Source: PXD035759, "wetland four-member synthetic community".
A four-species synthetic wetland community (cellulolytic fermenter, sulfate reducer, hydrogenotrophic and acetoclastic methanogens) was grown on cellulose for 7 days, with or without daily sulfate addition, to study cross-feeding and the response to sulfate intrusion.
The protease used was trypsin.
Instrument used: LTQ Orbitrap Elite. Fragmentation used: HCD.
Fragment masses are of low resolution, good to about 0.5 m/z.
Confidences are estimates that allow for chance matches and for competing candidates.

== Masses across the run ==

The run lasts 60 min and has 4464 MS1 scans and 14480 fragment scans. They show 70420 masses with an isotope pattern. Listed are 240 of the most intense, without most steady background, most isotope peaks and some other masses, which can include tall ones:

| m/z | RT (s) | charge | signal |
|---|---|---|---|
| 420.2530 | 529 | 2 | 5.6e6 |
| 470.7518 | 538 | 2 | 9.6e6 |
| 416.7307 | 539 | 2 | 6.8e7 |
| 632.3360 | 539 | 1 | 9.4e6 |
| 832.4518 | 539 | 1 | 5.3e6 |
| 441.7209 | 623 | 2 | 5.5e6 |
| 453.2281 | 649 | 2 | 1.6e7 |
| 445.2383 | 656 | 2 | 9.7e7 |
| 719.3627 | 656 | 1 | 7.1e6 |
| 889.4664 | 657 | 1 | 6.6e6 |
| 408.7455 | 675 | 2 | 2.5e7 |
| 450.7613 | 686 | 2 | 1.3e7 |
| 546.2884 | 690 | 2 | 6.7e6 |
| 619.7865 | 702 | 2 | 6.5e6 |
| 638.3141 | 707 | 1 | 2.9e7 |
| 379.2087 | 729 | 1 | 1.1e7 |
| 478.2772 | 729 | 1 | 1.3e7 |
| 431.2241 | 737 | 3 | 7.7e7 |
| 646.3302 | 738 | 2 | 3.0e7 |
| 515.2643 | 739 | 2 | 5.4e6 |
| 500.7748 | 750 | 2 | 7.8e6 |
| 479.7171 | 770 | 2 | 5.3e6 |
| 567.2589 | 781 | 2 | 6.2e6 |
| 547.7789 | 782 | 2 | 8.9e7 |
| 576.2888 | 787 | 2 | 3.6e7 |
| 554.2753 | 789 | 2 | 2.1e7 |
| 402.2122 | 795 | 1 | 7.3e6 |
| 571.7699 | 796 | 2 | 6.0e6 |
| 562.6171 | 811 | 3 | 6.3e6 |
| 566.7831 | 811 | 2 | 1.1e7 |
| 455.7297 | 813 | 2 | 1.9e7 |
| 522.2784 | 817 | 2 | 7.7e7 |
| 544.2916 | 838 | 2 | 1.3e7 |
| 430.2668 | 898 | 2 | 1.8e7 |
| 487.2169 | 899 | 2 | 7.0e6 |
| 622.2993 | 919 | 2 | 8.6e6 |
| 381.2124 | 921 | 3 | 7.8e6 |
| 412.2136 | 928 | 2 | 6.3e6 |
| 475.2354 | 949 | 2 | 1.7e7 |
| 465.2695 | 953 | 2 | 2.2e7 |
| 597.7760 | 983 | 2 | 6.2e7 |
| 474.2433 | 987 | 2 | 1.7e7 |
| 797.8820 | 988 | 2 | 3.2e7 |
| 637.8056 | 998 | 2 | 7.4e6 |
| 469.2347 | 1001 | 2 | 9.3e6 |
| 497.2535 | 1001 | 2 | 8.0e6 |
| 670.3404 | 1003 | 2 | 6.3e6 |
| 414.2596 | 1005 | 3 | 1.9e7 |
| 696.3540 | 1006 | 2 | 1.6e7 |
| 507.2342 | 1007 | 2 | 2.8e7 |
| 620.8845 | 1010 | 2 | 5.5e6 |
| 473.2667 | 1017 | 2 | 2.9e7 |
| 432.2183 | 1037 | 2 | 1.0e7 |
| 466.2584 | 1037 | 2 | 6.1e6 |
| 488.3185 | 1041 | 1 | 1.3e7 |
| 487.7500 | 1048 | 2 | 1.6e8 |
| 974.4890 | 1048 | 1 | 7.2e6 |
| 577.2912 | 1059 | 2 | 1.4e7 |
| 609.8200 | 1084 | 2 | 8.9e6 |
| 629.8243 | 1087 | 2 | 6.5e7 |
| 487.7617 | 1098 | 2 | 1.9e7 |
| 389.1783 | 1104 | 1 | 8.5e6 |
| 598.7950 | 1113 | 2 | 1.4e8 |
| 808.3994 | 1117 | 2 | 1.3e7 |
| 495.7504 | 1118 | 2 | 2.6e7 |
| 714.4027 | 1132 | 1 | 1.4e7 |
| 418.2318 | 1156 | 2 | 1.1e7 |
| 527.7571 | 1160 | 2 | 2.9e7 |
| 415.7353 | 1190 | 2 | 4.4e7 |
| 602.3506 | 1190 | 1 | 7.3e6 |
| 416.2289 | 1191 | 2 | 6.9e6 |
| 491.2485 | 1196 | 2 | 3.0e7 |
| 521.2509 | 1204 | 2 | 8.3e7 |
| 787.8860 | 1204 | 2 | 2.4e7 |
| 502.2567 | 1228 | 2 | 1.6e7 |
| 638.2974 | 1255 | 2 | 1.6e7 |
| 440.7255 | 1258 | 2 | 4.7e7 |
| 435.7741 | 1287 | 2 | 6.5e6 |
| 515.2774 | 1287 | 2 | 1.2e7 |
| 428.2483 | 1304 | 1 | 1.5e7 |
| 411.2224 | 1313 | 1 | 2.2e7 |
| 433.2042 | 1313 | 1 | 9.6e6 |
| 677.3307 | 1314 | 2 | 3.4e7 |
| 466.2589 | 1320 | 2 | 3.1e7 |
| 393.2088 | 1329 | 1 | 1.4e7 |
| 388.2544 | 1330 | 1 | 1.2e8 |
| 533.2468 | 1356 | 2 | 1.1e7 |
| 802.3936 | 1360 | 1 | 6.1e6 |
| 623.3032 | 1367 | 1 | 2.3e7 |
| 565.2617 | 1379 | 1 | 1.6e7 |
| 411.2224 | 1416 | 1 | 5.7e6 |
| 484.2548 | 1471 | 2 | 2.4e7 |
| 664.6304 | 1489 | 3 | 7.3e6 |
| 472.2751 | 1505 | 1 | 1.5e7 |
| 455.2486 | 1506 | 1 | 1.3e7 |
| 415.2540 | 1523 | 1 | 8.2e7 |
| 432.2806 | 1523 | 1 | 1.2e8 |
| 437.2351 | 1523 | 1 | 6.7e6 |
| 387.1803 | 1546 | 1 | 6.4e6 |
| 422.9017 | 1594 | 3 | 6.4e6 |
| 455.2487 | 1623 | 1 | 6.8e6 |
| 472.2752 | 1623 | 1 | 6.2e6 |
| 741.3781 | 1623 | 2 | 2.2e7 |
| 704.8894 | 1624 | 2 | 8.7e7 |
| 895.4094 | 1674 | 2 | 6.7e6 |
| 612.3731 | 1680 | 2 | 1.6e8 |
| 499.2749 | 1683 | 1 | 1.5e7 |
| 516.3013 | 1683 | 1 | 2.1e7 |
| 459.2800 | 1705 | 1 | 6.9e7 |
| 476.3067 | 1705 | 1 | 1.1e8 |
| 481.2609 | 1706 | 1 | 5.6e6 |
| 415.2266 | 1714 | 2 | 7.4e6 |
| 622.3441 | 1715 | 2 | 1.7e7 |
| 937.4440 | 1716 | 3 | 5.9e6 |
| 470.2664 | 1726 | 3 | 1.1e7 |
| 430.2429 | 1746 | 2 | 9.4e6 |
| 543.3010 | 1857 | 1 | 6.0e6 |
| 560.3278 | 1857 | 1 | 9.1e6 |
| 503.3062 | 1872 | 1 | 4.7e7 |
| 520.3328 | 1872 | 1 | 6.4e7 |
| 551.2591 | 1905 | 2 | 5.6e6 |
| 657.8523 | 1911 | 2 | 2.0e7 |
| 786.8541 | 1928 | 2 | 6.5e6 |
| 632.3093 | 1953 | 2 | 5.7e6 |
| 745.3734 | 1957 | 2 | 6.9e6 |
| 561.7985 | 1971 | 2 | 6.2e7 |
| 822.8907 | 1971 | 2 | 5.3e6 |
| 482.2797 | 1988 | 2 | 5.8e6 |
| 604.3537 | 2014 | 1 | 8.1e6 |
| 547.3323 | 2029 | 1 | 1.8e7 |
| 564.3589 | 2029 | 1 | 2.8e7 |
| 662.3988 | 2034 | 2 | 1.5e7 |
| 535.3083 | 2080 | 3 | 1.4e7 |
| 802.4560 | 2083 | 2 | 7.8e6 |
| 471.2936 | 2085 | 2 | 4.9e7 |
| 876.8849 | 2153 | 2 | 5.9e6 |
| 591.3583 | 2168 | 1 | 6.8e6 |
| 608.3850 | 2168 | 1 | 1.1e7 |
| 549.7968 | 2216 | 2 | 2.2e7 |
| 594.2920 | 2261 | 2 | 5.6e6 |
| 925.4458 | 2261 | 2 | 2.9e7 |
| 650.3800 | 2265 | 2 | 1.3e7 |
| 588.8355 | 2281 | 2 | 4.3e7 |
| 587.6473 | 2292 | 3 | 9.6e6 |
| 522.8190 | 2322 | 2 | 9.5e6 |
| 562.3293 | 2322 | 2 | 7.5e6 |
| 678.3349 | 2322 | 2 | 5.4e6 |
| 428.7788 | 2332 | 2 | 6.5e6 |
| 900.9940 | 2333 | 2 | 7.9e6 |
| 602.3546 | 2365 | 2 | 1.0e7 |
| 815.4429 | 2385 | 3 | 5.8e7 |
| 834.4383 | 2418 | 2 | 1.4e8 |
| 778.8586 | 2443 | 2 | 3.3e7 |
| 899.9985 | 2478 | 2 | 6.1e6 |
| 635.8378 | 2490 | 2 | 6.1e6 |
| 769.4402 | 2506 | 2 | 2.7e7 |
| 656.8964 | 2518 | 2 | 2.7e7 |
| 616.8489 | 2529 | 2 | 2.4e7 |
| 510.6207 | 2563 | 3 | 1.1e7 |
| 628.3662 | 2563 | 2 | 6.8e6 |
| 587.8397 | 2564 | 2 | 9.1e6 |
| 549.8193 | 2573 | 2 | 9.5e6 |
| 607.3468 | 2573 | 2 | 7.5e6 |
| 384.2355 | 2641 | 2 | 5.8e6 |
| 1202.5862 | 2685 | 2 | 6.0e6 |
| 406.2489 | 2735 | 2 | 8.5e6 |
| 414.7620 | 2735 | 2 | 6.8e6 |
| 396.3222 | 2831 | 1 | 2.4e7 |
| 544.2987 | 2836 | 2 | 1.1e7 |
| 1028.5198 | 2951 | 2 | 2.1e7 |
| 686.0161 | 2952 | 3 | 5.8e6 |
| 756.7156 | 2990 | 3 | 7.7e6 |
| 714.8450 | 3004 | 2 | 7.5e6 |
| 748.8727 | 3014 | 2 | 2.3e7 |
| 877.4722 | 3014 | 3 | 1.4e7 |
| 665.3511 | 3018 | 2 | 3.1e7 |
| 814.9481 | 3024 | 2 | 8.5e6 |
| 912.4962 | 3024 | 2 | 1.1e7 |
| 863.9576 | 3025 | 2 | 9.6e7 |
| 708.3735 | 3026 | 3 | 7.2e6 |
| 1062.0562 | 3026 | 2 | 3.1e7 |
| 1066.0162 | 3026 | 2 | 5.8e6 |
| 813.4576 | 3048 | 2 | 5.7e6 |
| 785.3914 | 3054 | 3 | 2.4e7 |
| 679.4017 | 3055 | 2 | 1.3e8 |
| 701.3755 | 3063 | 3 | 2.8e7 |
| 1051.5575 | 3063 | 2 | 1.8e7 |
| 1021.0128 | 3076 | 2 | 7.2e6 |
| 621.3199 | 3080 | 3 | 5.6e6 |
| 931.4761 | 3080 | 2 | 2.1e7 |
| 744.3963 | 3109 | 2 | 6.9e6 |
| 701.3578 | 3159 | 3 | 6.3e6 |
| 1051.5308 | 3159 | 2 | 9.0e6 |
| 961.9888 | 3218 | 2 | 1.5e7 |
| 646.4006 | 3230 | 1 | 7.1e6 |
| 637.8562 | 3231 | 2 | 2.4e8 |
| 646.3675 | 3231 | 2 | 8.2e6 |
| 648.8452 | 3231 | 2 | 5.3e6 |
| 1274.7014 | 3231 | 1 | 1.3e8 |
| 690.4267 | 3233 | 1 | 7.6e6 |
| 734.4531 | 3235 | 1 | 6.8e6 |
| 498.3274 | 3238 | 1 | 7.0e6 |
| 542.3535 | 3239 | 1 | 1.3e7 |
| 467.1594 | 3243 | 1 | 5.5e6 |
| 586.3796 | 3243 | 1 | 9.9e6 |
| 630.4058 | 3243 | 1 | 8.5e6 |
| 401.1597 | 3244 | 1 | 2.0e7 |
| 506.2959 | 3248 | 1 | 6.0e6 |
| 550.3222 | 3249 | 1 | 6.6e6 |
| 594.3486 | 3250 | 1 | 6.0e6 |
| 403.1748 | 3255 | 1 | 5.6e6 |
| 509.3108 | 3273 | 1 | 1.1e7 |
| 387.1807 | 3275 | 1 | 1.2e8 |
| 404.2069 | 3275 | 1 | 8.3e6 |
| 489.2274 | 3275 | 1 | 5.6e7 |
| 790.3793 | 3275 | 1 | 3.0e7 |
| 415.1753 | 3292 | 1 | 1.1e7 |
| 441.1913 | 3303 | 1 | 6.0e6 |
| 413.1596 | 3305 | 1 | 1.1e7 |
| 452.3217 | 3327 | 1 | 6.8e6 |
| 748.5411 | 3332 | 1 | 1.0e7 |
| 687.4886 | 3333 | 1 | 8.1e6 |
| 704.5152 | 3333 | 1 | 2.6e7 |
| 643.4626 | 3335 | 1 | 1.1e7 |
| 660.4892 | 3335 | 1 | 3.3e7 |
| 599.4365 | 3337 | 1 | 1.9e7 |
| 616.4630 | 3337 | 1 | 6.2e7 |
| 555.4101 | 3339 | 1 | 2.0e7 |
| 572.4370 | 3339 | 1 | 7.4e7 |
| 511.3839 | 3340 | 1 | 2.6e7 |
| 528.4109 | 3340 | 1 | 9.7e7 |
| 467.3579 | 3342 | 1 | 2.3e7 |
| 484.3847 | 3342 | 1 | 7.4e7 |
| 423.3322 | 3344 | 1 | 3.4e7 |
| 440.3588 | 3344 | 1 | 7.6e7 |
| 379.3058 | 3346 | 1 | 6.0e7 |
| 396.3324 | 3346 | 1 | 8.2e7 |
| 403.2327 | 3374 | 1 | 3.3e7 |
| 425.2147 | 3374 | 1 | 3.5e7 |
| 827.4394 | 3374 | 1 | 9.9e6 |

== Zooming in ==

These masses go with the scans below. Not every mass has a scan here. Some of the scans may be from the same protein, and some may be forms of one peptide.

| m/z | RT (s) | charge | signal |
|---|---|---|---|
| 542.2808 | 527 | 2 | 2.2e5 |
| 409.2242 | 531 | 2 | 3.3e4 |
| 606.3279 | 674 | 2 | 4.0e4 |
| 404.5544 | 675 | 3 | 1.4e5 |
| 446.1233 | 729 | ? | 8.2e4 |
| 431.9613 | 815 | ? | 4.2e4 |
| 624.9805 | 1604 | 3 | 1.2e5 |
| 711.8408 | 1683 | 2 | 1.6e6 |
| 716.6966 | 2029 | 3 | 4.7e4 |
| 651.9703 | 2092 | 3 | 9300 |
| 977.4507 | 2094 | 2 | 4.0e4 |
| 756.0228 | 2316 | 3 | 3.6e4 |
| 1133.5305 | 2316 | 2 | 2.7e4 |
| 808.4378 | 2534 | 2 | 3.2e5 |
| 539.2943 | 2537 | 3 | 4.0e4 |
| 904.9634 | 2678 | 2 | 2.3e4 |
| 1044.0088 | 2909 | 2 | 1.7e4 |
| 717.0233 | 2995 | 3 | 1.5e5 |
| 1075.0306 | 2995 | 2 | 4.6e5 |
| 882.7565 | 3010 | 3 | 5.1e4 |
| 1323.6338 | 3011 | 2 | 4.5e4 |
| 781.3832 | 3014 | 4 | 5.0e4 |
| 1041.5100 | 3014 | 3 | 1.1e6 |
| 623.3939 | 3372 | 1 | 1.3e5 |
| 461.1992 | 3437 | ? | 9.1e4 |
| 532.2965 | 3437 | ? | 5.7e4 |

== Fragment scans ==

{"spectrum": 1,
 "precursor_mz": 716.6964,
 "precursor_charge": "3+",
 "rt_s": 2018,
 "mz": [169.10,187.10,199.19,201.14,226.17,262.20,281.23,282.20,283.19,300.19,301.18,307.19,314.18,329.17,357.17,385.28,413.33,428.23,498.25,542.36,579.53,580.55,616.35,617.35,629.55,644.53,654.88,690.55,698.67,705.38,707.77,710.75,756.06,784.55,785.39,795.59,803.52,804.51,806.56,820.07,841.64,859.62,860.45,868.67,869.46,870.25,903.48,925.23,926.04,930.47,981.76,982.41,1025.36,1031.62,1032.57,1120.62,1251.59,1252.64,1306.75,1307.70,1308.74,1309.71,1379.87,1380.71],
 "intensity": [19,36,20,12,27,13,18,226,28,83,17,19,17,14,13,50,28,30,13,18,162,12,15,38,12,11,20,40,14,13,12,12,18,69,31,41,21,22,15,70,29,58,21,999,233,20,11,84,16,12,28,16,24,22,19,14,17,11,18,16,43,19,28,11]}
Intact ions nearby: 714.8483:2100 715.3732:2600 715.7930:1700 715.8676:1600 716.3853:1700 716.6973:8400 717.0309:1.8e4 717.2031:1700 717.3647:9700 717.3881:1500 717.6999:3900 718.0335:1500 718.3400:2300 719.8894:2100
Putative IDs:
* VSIIPAGMAGGYTASRPQEDK (0.99)
Matched peaks: 187.10: b2, 282.20: b3-H2O, 300.19: b3, 413.33: b4, 579.53: y17^3, 690.55: y13^2, 784.55: y15^2, 820.07: y16^2, 841.64: y7-H2O, 859.62: y7, 860.45: y7 M+1, 868.67: y17^2, 925.23: y18^2, 981.76: y19^2, 1025.36: y20^2, 1031.62: y9, 1308.74: y12, 1309.71: y12 M+1, 1379.87: y13, 1380.71: y13 M+1

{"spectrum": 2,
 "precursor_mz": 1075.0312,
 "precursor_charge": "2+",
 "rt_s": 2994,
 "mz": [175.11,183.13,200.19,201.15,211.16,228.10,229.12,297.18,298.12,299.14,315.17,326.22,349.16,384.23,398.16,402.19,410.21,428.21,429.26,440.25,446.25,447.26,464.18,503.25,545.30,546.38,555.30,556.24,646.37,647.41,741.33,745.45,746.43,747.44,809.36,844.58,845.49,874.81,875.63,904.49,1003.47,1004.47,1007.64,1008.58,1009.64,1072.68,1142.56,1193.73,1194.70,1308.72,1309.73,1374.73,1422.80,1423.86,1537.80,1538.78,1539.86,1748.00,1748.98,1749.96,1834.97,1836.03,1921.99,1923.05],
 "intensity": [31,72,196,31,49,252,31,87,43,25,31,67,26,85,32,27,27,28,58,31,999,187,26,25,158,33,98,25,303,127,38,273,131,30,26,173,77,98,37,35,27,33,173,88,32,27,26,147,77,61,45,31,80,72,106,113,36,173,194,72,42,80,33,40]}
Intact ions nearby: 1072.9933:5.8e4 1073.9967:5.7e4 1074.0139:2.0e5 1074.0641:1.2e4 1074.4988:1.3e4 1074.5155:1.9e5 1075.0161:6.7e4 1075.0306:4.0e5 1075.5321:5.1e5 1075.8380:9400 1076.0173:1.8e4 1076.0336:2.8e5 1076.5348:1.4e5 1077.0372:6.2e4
Putative IDs:
* NLSSPIDNDWYVVTVPSSR (0.99)
Matched peaks: 175.11: y1, 200.19: a2, 211.16: b2-NH3, 228.10: b2, 297.18: b3-H2O, 315.17: b3, 349.16: y3, 384.23: b4-H2O, 402.19: b4, 428.21: y4-H2O, 429.26: y4-NH3, 446.25: y4, 447.26: y4 M+1, 545.30: y5, 546.38: y5 M+1, 646.37: y6, 647.41: y6 M+1, 745.45: y7, 746.43: y7 M+1, 844.58: y8, 845.49: y8 M+1, 874.81: y15^2, 1007.64: y9, 1008.58: y9 M+1, 1142.56: b10, 1193.73: y10, 1194.70: y10 M+1, 1308.72: y11, 1309.73: y11 M+1, 1422.80: y12, 1423.86: y12 M+1, 1537.80: y13, 1538.78: y13 M+1, 1748.00: y15, 1748.98: y15 M+1, 1834.97: y16, 1921.99: y17, 1923.05: y17 M+1

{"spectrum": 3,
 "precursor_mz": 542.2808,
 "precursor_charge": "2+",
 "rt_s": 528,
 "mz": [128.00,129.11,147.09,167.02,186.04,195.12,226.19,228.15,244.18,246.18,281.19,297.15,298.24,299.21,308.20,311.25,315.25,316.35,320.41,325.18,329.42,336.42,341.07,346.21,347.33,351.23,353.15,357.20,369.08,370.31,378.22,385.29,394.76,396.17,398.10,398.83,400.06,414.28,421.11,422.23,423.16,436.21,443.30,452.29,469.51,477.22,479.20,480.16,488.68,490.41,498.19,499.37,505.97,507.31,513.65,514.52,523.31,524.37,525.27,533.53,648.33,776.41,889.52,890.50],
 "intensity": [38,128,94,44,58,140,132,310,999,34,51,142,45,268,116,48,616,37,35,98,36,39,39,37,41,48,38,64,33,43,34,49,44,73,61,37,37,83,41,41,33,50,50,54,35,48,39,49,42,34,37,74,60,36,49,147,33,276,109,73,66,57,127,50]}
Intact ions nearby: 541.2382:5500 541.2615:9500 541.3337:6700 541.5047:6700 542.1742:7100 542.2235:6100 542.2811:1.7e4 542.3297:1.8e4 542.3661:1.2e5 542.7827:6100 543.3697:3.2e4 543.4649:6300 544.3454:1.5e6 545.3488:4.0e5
Putative IDs:
* GHLQNGTGTAK (0.80)
* another sequence or form (0.20)
Matched peaks: 129.11: y1-H2O, 147.09: y1, 167.02: a2, 195.12: b2, 308.20: b3, 436.21: b4, 477.22: y5, 648.33: y7, 776.41: y8, 889.52: y9, 890.50: y9 M+1

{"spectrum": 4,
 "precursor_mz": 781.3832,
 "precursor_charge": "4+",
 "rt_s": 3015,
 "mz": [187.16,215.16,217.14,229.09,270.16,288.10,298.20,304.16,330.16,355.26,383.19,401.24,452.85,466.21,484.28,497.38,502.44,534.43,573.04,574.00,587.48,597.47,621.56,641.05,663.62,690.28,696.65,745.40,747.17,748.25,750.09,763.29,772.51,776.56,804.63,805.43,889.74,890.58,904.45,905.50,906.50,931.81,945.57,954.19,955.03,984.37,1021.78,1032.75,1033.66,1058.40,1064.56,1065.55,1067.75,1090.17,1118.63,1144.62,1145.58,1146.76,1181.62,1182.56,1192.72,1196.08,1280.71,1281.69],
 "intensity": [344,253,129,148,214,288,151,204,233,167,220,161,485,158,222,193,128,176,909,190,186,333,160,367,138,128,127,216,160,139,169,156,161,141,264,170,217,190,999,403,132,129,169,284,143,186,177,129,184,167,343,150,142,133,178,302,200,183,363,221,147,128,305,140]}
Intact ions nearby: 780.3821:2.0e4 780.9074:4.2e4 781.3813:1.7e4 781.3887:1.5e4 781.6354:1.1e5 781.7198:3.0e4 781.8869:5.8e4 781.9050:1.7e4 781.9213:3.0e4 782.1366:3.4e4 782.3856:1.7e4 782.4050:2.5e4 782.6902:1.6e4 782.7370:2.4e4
Putative IDs:
* ADTITITDLNGTEGLNNVVNYPGYGAHFR (0.99)
Matched peaks: 187.16: b2, 270.16: b3-H2O, 288.10: b3, 383.19: b4-H2O, 401.24: b4, 452.85: y8^2, 484.28: b5-H2O, 502.44: b5, 534.43: y9^2, 587.48: y5 or a6, 597.47: b6-H2O, 641.05: y11^2, 804.63: y14^2, 889.74: y16^2, 904.45: y8, 905.50: y8 M+1, 954.19: y17^2, 1090.17: y20^2, 1181.62: y10, 1182.56: y10 M+1, 1280.71: y11, 1281.69: y11 M+1

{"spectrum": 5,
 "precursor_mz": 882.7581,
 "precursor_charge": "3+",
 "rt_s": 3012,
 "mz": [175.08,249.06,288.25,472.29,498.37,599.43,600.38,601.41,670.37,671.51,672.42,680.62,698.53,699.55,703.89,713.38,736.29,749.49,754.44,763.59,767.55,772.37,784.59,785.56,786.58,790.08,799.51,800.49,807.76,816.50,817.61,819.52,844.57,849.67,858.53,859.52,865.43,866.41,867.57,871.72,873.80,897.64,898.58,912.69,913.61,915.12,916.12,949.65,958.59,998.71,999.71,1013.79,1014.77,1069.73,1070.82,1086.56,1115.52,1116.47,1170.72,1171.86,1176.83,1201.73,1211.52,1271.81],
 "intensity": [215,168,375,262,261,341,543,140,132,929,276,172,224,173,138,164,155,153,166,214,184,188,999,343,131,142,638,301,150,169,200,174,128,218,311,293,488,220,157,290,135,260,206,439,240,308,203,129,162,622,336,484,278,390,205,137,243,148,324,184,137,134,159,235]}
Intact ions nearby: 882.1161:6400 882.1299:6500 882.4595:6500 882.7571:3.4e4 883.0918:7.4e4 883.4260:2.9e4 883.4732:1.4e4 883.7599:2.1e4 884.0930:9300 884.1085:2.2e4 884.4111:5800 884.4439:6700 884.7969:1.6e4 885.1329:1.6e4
Putative IDs:
* TM(+15.99)EEYNDTDIQNYTLTVTPILR (0.99)
Matched peaks: 175.08: y1, 249.06: b2, 288.25: y2, 498.37: y4, 599.43: y5, 670.37: b5, 698.53: y6, 799.51: y7, 800.49: y7 M+1, 817.61: b13^2, 912.69: y8, 913.61: y8 M+1, 1013.79: y9, 1014.77: y9 M+1, 1115.52: b9, 1116.47: b9 M+1, 1176.83: y10, 1211.52: b10-NH3

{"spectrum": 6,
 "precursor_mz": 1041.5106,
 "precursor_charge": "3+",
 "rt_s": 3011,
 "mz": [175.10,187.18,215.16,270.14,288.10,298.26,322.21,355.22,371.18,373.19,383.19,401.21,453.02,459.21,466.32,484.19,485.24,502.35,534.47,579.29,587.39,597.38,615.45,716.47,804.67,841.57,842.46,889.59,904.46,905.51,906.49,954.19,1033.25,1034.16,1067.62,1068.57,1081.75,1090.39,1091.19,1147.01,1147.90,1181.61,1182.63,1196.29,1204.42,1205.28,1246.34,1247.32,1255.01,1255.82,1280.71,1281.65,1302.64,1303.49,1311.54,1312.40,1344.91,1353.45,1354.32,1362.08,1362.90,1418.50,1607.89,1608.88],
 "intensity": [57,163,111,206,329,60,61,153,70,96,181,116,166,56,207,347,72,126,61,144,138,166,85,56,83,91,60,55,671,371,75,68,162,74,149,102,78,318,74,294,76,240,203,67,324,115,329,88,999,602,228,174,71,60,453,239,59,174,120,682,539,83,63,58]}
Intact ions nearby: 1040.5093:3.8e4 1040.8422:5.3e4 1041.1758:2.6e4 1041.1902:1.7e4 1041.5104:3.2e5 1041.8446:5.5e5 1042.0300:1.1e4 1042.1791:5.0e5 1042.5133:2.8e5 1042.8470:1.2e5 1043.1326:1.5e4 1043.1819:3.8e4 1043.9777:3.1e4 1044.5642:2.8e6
The same neutral mass as scan 4, in a different charge state and at about the same time. Shared peaks include scan 4's y8^2, y9^2, y10, y11, y14^2, y16^2, y17^2 and y20^2.
Putative IDs:
* ADTITITDLNGTEGLNNVVNYPGYGAHFR (0.99)
Matched peaks: 175.10: y1, 187.18: b2, 270.14: b3-H2O, 288.10: b3, 322.21: y2, 373.19: a4, 383.19: b4-H2O, 401.21: b4, 453.02: y8^2, 459.21: y3, 502.35: b5, 534.47: y9^2, 587.39: y5, 597.38: b6-H2O, 615.45: b6, 716.47: b7, 804.67: y14^2, 889.59: y16^2, 904.46: y8, 905.51: y8 M+1, 954.19: y17^2, 1033.25: y19^2, 1067.62: y9, 1068.57: y9 M+1, 1090.39: y20^2, 1147.01: y21^2, 1181.61: y10, 1182.63: y10 M+1, 1204.42: y22^2, 1255.01: y23^2, 1280.71: y11, 1281.65: y11 M+1, 1311.54: y24^2, 1362.08: y25^2, 1418.50: y26^2, 1607.89: y14, 1608.88: y14 M+1

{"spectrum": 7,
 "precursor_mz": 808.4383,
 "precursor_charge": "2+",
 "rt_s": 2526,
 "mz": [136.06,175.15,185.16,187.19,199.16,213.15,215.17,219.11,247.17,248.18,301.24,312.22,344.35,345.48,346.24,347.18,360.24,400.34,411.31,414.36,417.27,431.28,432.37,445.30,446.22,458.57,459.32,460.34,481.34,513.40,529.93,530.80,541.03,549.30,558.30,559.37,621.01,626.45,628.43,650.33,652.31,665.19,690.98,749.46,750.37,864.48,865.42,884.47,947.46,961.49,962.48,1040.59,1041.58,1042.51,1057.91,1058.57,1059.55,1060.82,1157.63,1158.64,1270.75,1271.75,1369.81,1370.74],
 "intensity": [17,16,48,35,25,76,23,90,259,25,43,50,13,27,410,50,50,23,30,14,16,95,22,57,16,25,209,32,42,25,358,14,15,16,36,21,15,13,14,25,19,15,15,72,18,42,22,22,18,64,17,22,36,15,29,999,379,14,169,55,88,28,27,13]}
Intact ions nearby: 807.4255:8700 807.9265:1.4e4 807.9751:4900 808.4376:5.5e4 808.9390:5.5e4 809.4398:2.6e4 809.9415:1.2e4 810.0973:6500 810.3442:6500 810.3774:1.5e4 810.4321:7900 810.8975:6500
Putative IDs:
* FVVIVPPDVTSASER (0.99)
Matched peaks: 175.15: y1, 219.11: a2, 247.17: b2, 346.24: b3, 431.28: a4, 445.30: y4-NH3, 446.22: y4-NH3 M+1, 459.32: b4, 460.34: b4 M+1, 481.34: y9^2, 529.93: y10^2, 549.30: y5, 558.30: b5, 650.33: y6, 749.46: y7, 750.37: y7 M+1, 864.48: y8, 865.42: y8 M+1, 961.49: y9, 962.48: y9 M+1, 1040.59: y10-H2O, 1041.58: y10-NH3, 1042.51: y10-NH3 M+1, 1058.57: y10, 1059.55: y10 M+1, 1157.63: y11, 1158.64: y11 M+1, 1270.75: y12, 1271.75: y12 M+1, 1369.81: y13, 1370.74: y13 M+1

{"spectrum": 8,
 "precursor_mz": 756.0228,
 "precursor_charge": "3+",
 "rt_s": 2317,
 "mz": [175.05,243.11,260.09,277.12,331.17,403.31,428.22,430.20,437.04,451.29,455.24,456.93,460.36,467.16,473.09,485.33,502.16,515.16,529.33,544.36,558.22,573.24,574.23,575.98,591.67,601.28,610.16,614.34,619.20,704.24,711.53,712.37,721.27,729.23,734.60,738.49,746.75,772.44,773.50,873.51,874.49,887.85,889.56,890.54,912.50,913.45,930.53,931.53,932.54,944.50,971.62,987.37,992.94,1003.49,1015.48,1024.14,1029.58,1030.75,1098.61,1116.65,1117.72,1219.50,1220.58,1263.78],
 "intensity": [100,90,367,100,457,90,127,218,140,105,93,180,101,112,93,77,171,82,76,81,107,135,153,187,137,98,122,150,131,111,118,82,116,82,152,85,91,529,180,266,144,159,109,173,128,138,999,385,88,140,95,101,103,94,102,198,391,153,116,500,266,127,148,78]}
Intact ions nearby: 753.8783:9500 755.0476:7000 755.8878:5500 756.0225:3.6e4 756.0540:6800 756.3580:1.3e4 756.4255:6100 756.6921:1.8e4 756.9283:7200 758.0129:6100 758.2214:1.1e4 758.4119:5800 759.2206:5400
Putative IDs:
* MQAVSSNGNNFSVGTGTYYIR (0.99)
Matched peaks: 175.05: y1, 243.11: b2-NH3, 260.09: b2, 331.17: b3, 430.20: b4, 451.29: y3, 502.16: b10^2, 575.98: b11^2, 614.34: y4, 746.75: y13^2, 772.44: y6, 773.50: y6 M+1, 873.51: y7, 874.49: y7 M+1, 889.56: b9, 912.50: y8-H2O, 913.45: y8-NH3, 930.53: y8, 931.53: y8 M+1, 1003.49: b10, 1029.58: y9, 1030.75: y9 M+1, 1098.61: y10-H2O, 1116.65: y10, 1117.72: y10 M+1, 1263.78: y11

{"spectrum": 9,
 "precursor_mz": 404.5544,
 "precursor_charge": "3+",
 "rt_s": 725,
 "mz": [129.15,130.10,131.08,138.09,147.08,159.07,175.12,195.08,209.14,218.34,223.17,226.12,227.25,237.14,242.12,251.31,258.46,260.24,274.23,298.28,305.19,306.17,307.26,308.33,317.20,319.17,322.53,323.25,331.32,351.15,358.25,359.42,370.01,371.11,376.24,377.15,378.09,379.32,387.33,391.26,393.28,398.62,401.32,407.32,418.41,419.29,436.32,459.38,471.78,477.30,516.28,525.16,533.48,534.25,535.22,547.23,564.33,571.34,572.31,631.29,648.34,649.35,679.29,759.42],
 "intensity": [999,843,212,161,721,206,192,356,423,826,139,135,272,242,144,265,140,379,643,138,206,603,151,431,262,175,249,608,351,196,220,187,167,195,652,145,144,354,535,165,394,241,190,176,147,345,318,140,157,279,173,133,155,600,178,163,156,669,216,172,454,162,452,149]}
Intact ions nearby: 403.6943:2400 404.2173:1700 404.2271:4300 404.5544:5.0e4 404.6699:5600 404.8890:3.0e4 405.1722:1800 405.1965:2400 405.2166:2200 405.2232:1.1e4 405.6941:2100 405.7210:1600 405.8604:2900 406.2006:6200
Putative IDs:
* KGHLQNGTGTAK (0.99)
Matched peaks: 129.15: y1-H2O, 147.08: y1, 305.19: b3-H2O, 306.17: b3-NH3, 319.17: y3, 323.25: b3, 358.25: y4-H2O, 376.24: y4, 377.15: y4 M+1, 398.62: prec-H2O^3, 436.32: b4, 477.30: y5, 533.48: b11^2 or y11-H2O^2, 534.25: y6, 535.22: y6 M+1, 564.33: b5, 648.34: y7, 649.35: y7 M+1, 759.42: y8-NH3

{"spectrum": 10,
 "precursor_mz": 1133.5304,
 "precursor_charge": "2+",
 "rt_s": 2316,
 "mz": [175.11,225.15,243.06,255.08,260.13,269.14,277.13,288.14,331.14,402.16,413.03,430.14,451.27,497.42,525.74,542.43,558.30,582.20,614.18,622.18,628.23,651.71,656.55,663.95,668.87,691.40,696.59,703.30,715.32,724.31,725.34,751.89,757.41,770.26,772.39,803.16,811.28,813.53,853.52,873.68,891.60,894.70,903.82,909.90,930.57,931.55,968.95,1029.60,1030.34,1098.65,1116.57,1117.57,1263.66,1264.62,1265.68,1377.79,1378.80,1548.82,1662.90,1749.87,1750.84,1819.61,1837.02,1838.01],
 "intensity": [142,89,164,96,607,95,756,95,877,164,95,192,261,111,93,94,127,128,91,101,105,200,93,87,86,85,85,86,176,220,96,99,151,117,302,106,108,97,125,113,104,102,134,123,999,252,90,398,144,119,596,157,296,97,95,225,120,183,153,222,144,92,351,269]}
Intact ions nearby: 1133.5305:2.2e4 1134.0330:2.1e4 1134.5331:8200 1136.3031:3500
The same neutral mass as scan 8, in a different charge state and at about the same time. Shared peaks include that scan's b4, y1, y3, y6, y8, y9, y10 and y11.
Putative IDs:
* MQAVSSNGNNFSVGTGTYYIR (0.99)
Matched peaks: 175.11: y1, 243.06: b2-NH3, 260.13: b2, 288.14: y2, 331.14: b3, 402.16: a4, 430.14: b4, 451.27: y3, 715.32: y5, 757.41: b8-H2O, 772.39: y6, 930.57: y8, 931.55: y8 M+1, 968.95: y18^2, 1029.60: y9, 1098.65: y10-H2O, 1116.57: y10, 1117.57: y10 M+1, 1263.66: y11, 1264.62: y11 M+1, 1377.79: y12, 1378.80: y12 M+1, 1548.82: y14, 1662.90: y15, 1749.87: y16, 1750.84: y16 M+1, 1837.02: y17, 1838.01: y17 M+1

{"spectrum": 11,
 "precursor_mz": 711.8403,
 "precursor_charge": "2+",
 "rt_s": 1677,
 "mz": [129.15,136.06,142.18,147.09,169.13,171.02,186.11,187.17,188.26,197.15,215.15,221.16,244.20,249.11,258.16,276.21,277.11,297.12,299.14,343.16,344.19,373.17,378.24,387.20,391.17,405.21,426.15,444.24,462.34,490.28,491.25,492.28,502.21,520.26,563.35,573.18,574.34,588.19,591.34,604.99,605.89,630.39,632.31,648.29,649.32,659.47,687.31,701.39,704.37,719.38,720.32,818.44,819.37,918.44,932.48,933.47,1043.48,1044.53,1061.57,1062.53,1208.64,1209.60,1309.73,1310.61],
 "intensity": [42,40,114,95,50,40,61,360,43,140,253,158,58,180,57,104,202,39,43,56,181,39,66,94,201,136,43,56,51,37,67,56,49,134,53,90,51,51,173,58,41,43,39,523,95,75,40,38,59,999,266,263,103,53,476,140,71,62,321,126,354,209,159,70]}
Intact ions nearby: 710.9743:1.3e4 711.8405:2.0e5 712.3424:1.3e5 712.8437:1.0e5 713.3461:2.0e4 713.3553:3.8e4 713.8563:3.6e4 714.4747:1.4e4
Putative IDs:
* ITFENVAGADEEK (0.99)
Matched peaks: 129.15: y1-H2O, 147.09: y1, 187.17: a2, 197.15: b2-H2O, 215.15: b2, 258.16: y2-H2O, 276.21: y2, 344.19: b3-H2O, 387.20: y3-H2O, 405.21: y3, 491.25: b4, 502.21: y4-H2O, 520.26: y4, 588.19: b5-NH3, 591.34: y5, 604.99: y11^2, 630.39: y6-H2O, 648.29: y6, 649.32: y6 M+1, 687.31: b6-NH3, 701.39: y7-H2O, 704.37: b6, 719.38: y7, 720.32: y7 M+1, 818.44: y8, 819.37: y8 M+1, 932.48: y9, 933.47: y9 M+1, 1043.48: y10-H2O, 1061.57: y10, 1062.53: y10 M+1, 1208.64: y11, 1209.60: y11 M+1, 1309.73: y12, 1310.61: y12 M+1

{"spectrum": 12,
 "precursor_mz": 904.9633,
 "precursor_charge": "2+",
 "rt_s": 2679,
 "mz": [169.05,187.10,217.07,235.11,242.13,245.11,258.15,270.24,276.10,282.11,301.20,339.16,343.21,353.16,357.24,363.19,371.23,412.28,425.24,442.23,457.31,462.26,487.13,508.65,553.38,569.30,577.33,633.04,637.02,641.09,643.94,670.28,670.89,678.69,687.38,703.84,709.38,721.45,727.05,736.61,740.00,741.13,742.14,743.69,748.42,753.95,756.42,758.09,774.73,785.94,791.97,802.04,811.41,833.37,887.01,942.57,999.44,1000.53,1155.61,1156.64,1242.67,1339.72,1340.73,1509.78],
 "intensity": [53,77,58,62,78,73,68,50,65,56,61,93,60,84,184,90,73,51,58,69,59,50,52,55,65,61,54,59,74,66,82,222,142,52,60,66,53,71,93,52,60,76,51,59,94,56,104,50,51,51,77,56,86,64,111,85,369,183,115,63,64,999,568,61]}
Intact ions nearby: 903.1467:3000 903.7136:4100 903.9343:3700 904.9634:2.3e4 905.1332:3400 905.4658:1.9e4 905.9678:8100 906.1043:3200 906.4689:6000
Putative IDs:
* VSIGLPSGVGGEMYVSTR (0.99)
Matched peaks: 169.05: b2-H2O, 187.10: b2, 258.15: y2-H2O, 276.10: y2, 339.16: b4-H2O, 357.24: b4, 363.19: y3, 462.26: y4, 670.28: y13^2, 727.05: y14^2, 756.42: y6, 942.57: y8, 999.44: y9, 1000.53: y9 M+1, 1155.61: y11, 1242.67: y12, 1339.72: y13, 1340.73: y13 M+1, 1509.78: y15

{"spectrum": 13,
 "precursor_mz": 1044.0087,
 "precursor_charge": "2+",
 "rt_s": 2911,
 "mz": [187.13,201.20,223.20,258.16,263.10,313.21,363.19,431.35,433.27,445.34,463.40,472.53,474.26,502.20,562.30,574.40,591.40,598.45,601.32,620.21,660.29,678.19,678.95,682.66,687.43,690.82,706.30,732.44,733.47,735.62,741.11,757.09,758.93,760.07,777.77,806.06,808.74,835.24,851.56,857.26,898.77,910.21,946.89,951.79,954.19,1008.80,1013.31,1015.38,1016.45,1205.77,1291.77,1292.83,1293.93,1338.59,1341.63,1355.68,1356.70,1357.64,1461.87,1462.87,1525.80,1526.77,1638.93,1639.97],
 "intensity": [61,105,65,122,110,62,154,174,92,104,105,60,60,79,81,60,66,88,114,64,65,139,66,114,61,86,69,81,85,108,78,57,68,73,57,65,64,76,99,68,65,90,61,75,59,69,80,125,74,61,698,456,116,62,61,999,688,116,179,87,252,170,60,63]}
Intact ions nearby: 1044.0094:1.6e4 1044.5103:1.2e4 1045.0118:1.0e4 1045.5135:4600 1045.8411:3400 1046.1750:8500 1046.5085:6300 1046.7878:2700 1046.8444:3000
Putative IDs:
* FDVSIGLPSGVGGEM(+15.99)YVSTR (0.90)
Matched peaks: 258.16: y2-H2O, 263.10: b2, 363.19: y3, 431.35: b4-H2O, 445.34: y4-NH3, 562.30: b5, 591.40: a6, 601.32: b6-H2O, 678.19: y13^2, 732.44: b7, 1015.38: y9, 1016.45: y9 M+1, 1338.59: y13-NH3, 1355.68: y13, 1356.70: y13 M+1, 1525.80: y15, 1526.77: y15 M+1, 1638.93: y16, 1639.97: y16 M+1

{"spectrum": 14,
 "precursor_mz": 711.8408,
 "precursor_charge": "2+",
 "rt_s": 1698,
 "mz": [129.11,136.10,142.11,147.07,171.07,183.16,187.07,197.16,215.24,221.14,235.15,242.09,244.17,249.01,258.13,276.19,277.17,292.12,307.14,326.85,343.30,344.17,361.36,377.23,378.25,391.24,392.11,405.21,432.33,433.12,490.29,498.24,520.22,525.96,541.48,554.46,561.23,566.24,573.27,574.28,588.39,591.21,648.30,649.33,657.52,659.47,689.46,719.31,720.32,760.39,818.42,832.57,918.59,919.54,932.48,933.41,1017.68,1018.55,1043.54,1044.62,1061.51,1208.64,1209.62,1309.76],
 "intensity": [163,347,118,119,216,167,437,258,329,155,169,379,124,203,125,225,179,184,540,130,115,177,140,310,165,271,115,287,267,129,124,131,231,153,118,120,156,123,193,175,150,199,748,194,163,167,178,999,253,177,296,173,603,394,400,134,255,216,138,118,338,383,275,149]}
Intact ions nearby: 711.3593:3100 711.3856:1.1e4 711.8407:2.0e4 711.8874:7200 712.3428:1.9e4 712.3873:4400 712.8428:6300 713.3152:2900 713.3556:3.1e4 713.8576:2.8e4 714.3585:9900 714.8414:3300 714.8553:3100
The same precursor as scan 11 and at about the same time. The peaks in common include scan 11's y5, y6, y7, y8, y9, y10, y11 and y12.
Putative IDs:
* ITFENVAGADEEK (0.99)
Matched peaks: 129.11: y1-H2O, 147.07: y1, 187.07: a2, 197.16: b2-H2O, 215.24: b2, 258.13: y2-H2O, 276.19: y2, 344.17: b3-H2O, 405.21: y3, 520.22: y4, 573.27: y5-H2O, 588.39: b5-NH3, 591.21: y5, 648.30: y6, 649.33: y6 M+1, 719.31: y7, 720.32: y7 M+1, 818.42: y8, 832.57: b8, 932.48: y9, 933.41: y9 M+1, 1043.54: y10-H2O, 1061.51: y10, 1208.64: y11, 1209.62: y11 M+1, 1309.76: y12

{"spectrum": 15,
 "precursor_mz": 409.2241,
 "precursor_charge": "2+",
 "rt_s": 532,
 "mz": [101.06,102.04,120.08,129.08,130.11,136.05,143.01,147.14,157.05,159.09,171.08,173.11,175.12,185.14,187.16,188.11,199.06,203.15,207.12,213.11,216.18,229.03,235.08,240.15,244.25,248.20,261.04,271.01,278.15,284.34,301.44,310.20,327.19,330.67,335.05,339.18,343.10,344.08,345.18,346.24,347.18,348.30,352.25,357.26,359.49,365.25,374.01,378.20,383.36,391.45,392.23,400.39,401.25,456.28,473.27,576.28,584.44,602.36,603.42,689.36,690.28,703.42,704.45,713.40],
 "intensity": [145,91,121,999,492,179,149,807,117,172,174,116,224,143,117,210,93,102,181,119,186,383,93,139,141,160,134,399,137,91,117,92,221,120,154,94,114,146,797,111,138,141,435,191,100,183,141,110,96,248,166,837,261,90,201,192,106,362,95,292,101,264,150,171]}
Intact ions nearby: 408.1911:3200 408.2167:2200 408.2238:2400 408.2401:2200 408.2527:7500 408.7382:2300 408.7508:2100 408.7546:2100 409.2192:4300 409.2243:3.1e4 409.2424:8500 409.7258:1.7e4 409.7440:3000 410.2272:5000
Putative IDs:
* NTEKPTK (0.99)
Matched peaks: 129.08: y1-H2O, 147.14: y1, 188.11: a2, 199.06: b2-NH3, 216.18: b2, 248.20: y2, 327.19: b3-H2O or y3-H2O, 345.18: b3 or y3, 352.25: y6^2, 400.39: prec-H2O^2, 456.28: y4-NH3 or b4-NH3, 473.27: b4 or y4, 602.36: y5, 603.42: y5 M+1, 703.42: y6, 704.45: y6 M+1

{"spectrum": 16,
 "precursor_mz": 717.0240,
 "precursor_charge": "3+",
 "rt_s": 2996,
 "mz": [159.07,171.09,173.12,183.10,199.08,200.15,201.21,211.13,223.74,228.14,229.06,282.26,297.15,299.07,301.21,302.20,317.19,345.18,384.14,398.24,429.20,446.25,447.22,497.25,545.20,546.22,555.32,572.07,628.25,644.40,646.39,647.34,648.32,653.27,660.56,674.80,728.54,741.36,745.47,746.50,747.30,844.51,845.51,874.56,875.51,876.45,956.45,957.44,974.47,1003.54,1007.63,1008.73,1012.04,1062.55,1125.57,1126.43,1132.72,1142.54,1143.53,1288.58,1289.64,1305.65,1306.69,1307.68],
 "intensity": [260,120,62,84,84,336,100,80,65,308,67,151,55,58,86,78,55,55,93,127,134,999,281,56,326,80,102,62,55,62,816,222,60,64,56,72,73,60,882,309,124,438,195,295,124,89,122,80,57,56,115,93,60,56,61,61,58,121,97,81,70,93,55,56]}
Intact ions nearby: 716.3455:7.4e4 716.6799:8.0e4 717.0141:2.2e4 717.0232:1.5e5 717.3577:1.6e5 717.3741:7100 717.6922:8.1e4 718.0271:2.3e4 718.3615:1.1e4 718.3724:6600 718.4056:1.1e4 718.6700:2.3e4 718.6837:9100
The same neutral mass as scan 2, in a different charge state and at about the same time. Recurring here: scan 2's b10, y4, y5, y6, y7, y8, y9 and y15^2.
Putative IDs:
* NLSSPIDNDWYVVTVPSSR (0.99)
Matched peaks: 159.07: immonium W, 200.15: a2, 211.13: b2-NH3, 223.74: y4^2, 228.14: b2, 297.15: b3-H2O, 384.14: b4-H2O, 429.20: y4-NH3, 446.25: y4, 447.22: y4 M+1, 545.20: y5, 546.22: y5 M+1, 572.07: b10^2, 644.40: b11-H2O^2, 646.39: y6, 647.34: y6 M+1, 653.27: b11^2, 745.47: y7, 746.50: y7 M+1, 844.51: y8, 845.51: y8 M+1, 874.56: y15^2, 956.45: b9, 957.44: b9 M+1, 1007.63: y9, 1008.73: y9 M+1, 1125.57: b10-NH3, 1142.54: b10, 1143.53: b10 M+1, 1288.58: b11-NH3, 1289.64: b11-NH3 M+1, 1305.65: b11, 1306.69: b11 M+1

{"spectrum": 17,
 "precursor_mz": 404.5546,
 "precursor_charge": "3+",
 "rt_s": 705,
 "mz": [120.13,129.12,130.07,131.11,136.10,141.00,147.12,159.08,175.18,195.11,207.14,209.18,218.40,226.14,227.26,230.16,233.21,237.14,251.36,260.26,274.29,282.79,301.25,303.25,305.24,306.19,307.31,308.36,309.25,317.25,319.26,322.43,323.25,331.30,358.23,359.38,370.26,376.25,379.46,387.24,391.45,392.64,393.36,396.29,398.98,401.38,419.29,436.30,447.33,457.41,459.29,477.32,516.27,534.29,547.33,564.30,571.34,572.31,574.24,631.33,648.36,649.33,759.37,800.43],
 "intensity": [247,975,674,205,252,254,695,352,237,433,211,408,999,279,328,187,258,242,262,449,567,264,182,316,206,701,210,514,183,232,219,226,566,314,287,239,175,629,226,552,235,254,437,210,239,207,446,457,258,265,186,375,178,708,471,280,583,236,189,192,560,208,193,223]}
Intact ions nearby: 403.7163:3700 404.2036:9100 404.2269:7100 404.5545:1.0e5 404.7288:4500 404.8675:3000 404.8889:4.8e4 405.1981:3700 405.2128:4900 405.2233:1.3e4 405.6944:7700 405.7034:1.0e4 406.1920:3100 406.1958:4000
The same precursor as scan 9 and at about the same time. Recurring here: scan 9's b4, b5, y1, y3, y4, y5, y6 and y7.
Putative IDs:
* KGHLQNGTGTAK (0.99)
Matched peaks: 129.12: y1-H2O, 147.12: y1, 282.79: b5^2, 301.25: y3-H2O, 305.24: b3-H2O, 319.26: y3, 323.25: b3, 358.23: y4-H2O, 376.25: y4, 436.30: b4, 447.33: b9^2, 459.29: y5-H2O, 477.32: y5, 534.29: y6, 547.33: b5-NH3, 564.30: b5, 631.33: y7-NH3, 648.36: y7, 649.33: y7 M+1, 759.37: y8-NH3

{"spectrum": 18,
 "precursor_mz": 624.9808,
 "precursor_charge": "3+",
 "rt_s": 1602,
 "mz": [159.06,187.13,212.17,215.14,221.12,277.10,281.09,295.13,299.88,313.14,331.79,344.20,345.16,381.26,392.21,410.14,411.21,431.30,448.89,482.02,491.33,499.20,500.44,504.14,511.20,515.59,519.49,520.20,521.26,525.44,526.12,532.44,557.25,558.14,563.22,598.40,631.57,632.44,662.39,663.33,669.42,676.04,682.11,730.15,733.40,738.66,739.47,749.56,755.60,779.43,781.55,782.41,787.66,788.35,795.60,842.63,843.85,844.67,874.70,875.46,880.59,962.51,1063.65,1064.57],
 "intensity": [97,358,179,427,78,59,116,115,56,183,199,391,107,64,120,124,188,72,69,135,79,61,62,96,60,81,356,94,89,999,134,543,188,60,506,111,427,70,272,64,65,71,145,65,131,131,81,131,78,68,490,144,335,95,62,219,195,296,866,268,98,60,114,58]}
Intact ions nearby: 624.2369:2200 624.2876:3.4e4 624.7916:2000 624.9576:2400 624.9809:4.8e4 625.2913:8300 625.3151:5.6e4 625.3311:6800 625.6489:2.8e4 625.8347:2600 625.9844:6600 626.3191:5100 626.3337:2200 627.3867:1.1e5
Putative IDs: no confident match

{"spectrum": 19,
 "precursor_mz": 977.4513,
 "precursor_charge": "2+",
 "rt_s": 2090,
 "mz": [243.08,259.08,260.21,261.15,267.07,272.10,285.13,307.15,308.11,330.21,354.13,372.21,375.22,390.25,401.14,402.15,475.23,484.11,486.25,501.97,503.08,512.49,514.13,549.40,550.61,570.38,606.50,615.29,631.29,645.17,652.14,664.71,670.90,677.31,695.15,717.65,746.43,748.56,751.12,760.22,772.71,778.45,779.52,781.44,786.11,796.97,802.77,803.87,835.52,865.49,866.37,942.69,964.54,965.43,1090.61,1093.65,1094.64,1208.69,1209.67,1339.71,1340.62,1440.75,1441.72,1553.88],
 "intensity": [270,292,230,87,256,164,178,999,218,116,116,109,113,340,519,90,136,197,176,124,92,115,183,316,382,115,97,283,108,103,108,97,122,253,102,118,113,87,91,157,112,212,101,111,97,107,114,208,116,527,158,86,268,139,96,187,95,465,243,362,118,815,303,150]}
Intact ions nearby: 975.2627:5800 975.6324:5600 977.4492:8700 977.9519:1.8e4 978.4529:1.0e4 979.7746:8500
Putative IDs:
* AAEEITMDEVSTGASSDLK (0.99)
Matched peaks: 272.10: b3, 375.22: y3, 401.14: b4, 402.15: b4 M+1, 486.25: a5, 514.13: b5, 549.40: y5, 615.29: b6, 677.31: y7, 746.43: b7, 778.45: y8, 779.52: y8 M+1, 865.49: y9, 866.37: y9 M+1, 964.54: y10, 965.43: y10 M+1, 1093.65: y11, 1094.64: y11 M+1, 1208.69: y12, 1209.67: y12 M+1, 1339.71: y13, 1340.62: y13 M+1, 1440.75: y14, 1441.72: y14 M+1, 1553.88: y15

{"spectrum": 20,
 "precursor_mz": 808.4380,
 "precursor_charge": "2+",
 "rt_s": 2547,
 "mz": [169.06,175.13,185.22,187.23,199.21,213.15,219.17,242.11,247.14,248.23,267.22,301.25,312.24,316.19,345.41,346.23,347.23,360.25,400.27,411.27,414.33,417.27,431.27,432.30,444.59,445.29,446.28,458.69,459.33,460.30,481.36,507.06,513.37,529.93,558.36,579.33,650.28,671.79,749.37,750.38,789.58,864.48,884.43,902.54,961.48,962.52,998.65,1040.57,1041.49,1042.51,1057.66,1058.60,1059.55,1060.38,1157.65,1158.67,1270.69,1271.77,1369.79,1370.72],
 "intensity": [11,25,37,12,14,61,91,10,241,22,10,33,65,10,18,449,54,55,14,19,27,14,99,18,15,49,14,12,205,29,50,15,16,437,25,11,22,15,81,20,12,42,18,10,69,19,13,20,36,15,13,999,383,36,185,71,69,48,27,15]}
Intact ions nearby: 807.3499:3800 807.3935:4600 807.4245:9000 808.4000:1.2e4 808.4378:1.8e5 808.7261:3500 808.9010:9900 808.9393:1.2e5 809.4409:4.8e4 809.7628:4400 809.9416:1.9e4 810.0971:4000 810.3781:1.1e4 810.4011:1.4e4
The same precursor as scan 7 and at about the same time. Shared peaks include that scan's y8, y9, y9^2, y10, y10^2, y11, y12 and y13.
Putative IDs:
* FVVIVPPDVTSASER (0.99)
Matched peaks: 175.13: y1, 219.17: a2, 247.14: b2, 346.23: b3, 431.27: a4, 445.29: y4-NH3, 446.28: y4-NH3 M+1, 459.33: b4, 460.30: b4 M+1, 481.36: y9^2, 529.93: y10^2, 558.36: b5, 650.28: y6, 749.37: y7, 750.38: y7 M+1, 864.48: y8, 961.48: y9, 962.52: y9 M+1, 1041.49: y10-NH3, 1042.51: y10-NH3 M+1, 1058.60: y10, 1059.55: y10 M+1, 1157.65: y11, 1158.67: y11 M+1, 1270.69: y12, 1271.77: y12 M+1, 1369.79: y13, 1370.72: y13 M+1

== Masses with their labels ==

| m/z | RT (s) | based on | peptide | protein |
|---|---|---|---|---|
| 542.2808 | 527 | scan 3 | GHLQNGTGTAK (uncertain) | Peptidase domain protein (B8I6R9), if the peptide is right |
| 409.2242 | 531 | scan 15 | NTEKPTK | Peptidase domain protein (B8I6R9) |
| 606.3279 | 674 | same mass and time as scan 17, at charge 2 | KGHLQNGTGTAK | Peptidase domain protein (B8I6R9) |
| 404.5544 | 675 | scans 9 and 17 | KGHLQNGTGTAK | Peptidase domain protein (B8I6R9) |
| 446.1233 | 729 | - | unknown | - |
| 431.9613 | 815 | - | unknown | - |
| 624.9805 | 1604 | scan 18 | unknown | - |
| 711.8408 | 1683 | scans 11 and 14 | ITFENVAGADEEK | ftsH |
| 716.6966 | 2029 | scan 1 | VSIIPAGMAGGYTASRPQEDK | ftsH |
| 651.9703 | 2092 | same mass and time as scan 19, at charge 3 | AAEEITMDEVSTGASSDLK | ftsH |
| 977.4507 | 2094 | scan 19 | AAEEITMDEVSTGASSDLK | ftsH |
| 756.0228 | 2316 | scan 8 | MQAVSSNGNNFSVGTGTYYIR | Peptidase domain protein (B8I6R9) |
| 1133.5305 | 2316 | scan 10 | MQAVSSNGNNFSVGTGTYYIR | Peptidase domain protein (B8I6R9) |
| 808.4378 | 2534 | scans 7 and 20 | FVVIVPPDVTSASER | ftsH |
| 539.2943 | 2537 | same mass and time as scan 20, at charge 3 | FVVIVPPDVTSASER | ftsH |
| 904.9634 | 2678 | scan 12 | VSIGLPSGVGGEMYVSTR | Peptidase domain protein (B8I6R9) |
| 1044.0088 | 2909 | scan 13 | FDVSIGLPSGVGGEM(+15.99)YVSTR | Peptidase domain protein (B8I6R9) |
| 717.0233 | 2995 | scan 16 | NLSSPIDNDWYVVTVPSSR | Peptidase domain protein (B8I6R9) |
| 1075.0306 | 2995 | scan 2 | NLSSPIDNDWYVVTVPSSR | Peptidase domain protein (B8I6R9) |
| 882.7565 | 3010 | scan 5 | TM(+15.99)EEYNDTDIQNYTLTVTPILR | Peptidase domain protein (B8I6R9) |
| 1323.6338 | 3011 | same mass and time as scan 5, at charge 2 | TM(+15.99)EEYNDTDIQNYTLTVTPILR | Peptidase domain protein (B8I6R9) |
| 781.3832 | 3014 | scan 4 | ADTITITDLNGTEGLNNVVNYPGYGAHFR | Peptidase domain protein (B8I6R9) |
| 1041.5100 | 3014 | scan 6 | ADTITITDLNGTEGLNNVVNYPGYGAHFR | Peptidase domain protein (B8I6R9) |
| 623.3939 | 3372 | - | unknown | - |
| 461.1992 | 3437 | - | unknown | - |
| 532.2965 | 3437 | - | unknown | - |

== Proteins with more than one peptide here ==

- Scans 1, 7, 11, 14, 19 and 20: 4 peptides of ATP-dependent zinc metalloprotease FtsH (ftsH, B8I4B9). These scans cover residues 72-86, 161-173, 446-466 and 486-504 of its 619 residues.
- Scans 2, 4, 5, 6, 8, 9, 10, 12, 13, 15, 16 and 17: 8 peptides of Peptidase domain protein (Ccel_2583, B8I6R9). These scans cover residues 63-69, 81-92, 246-264, 296-316, 322-372 and 434-453 of its 489 residues. Scan 3 may belong here too.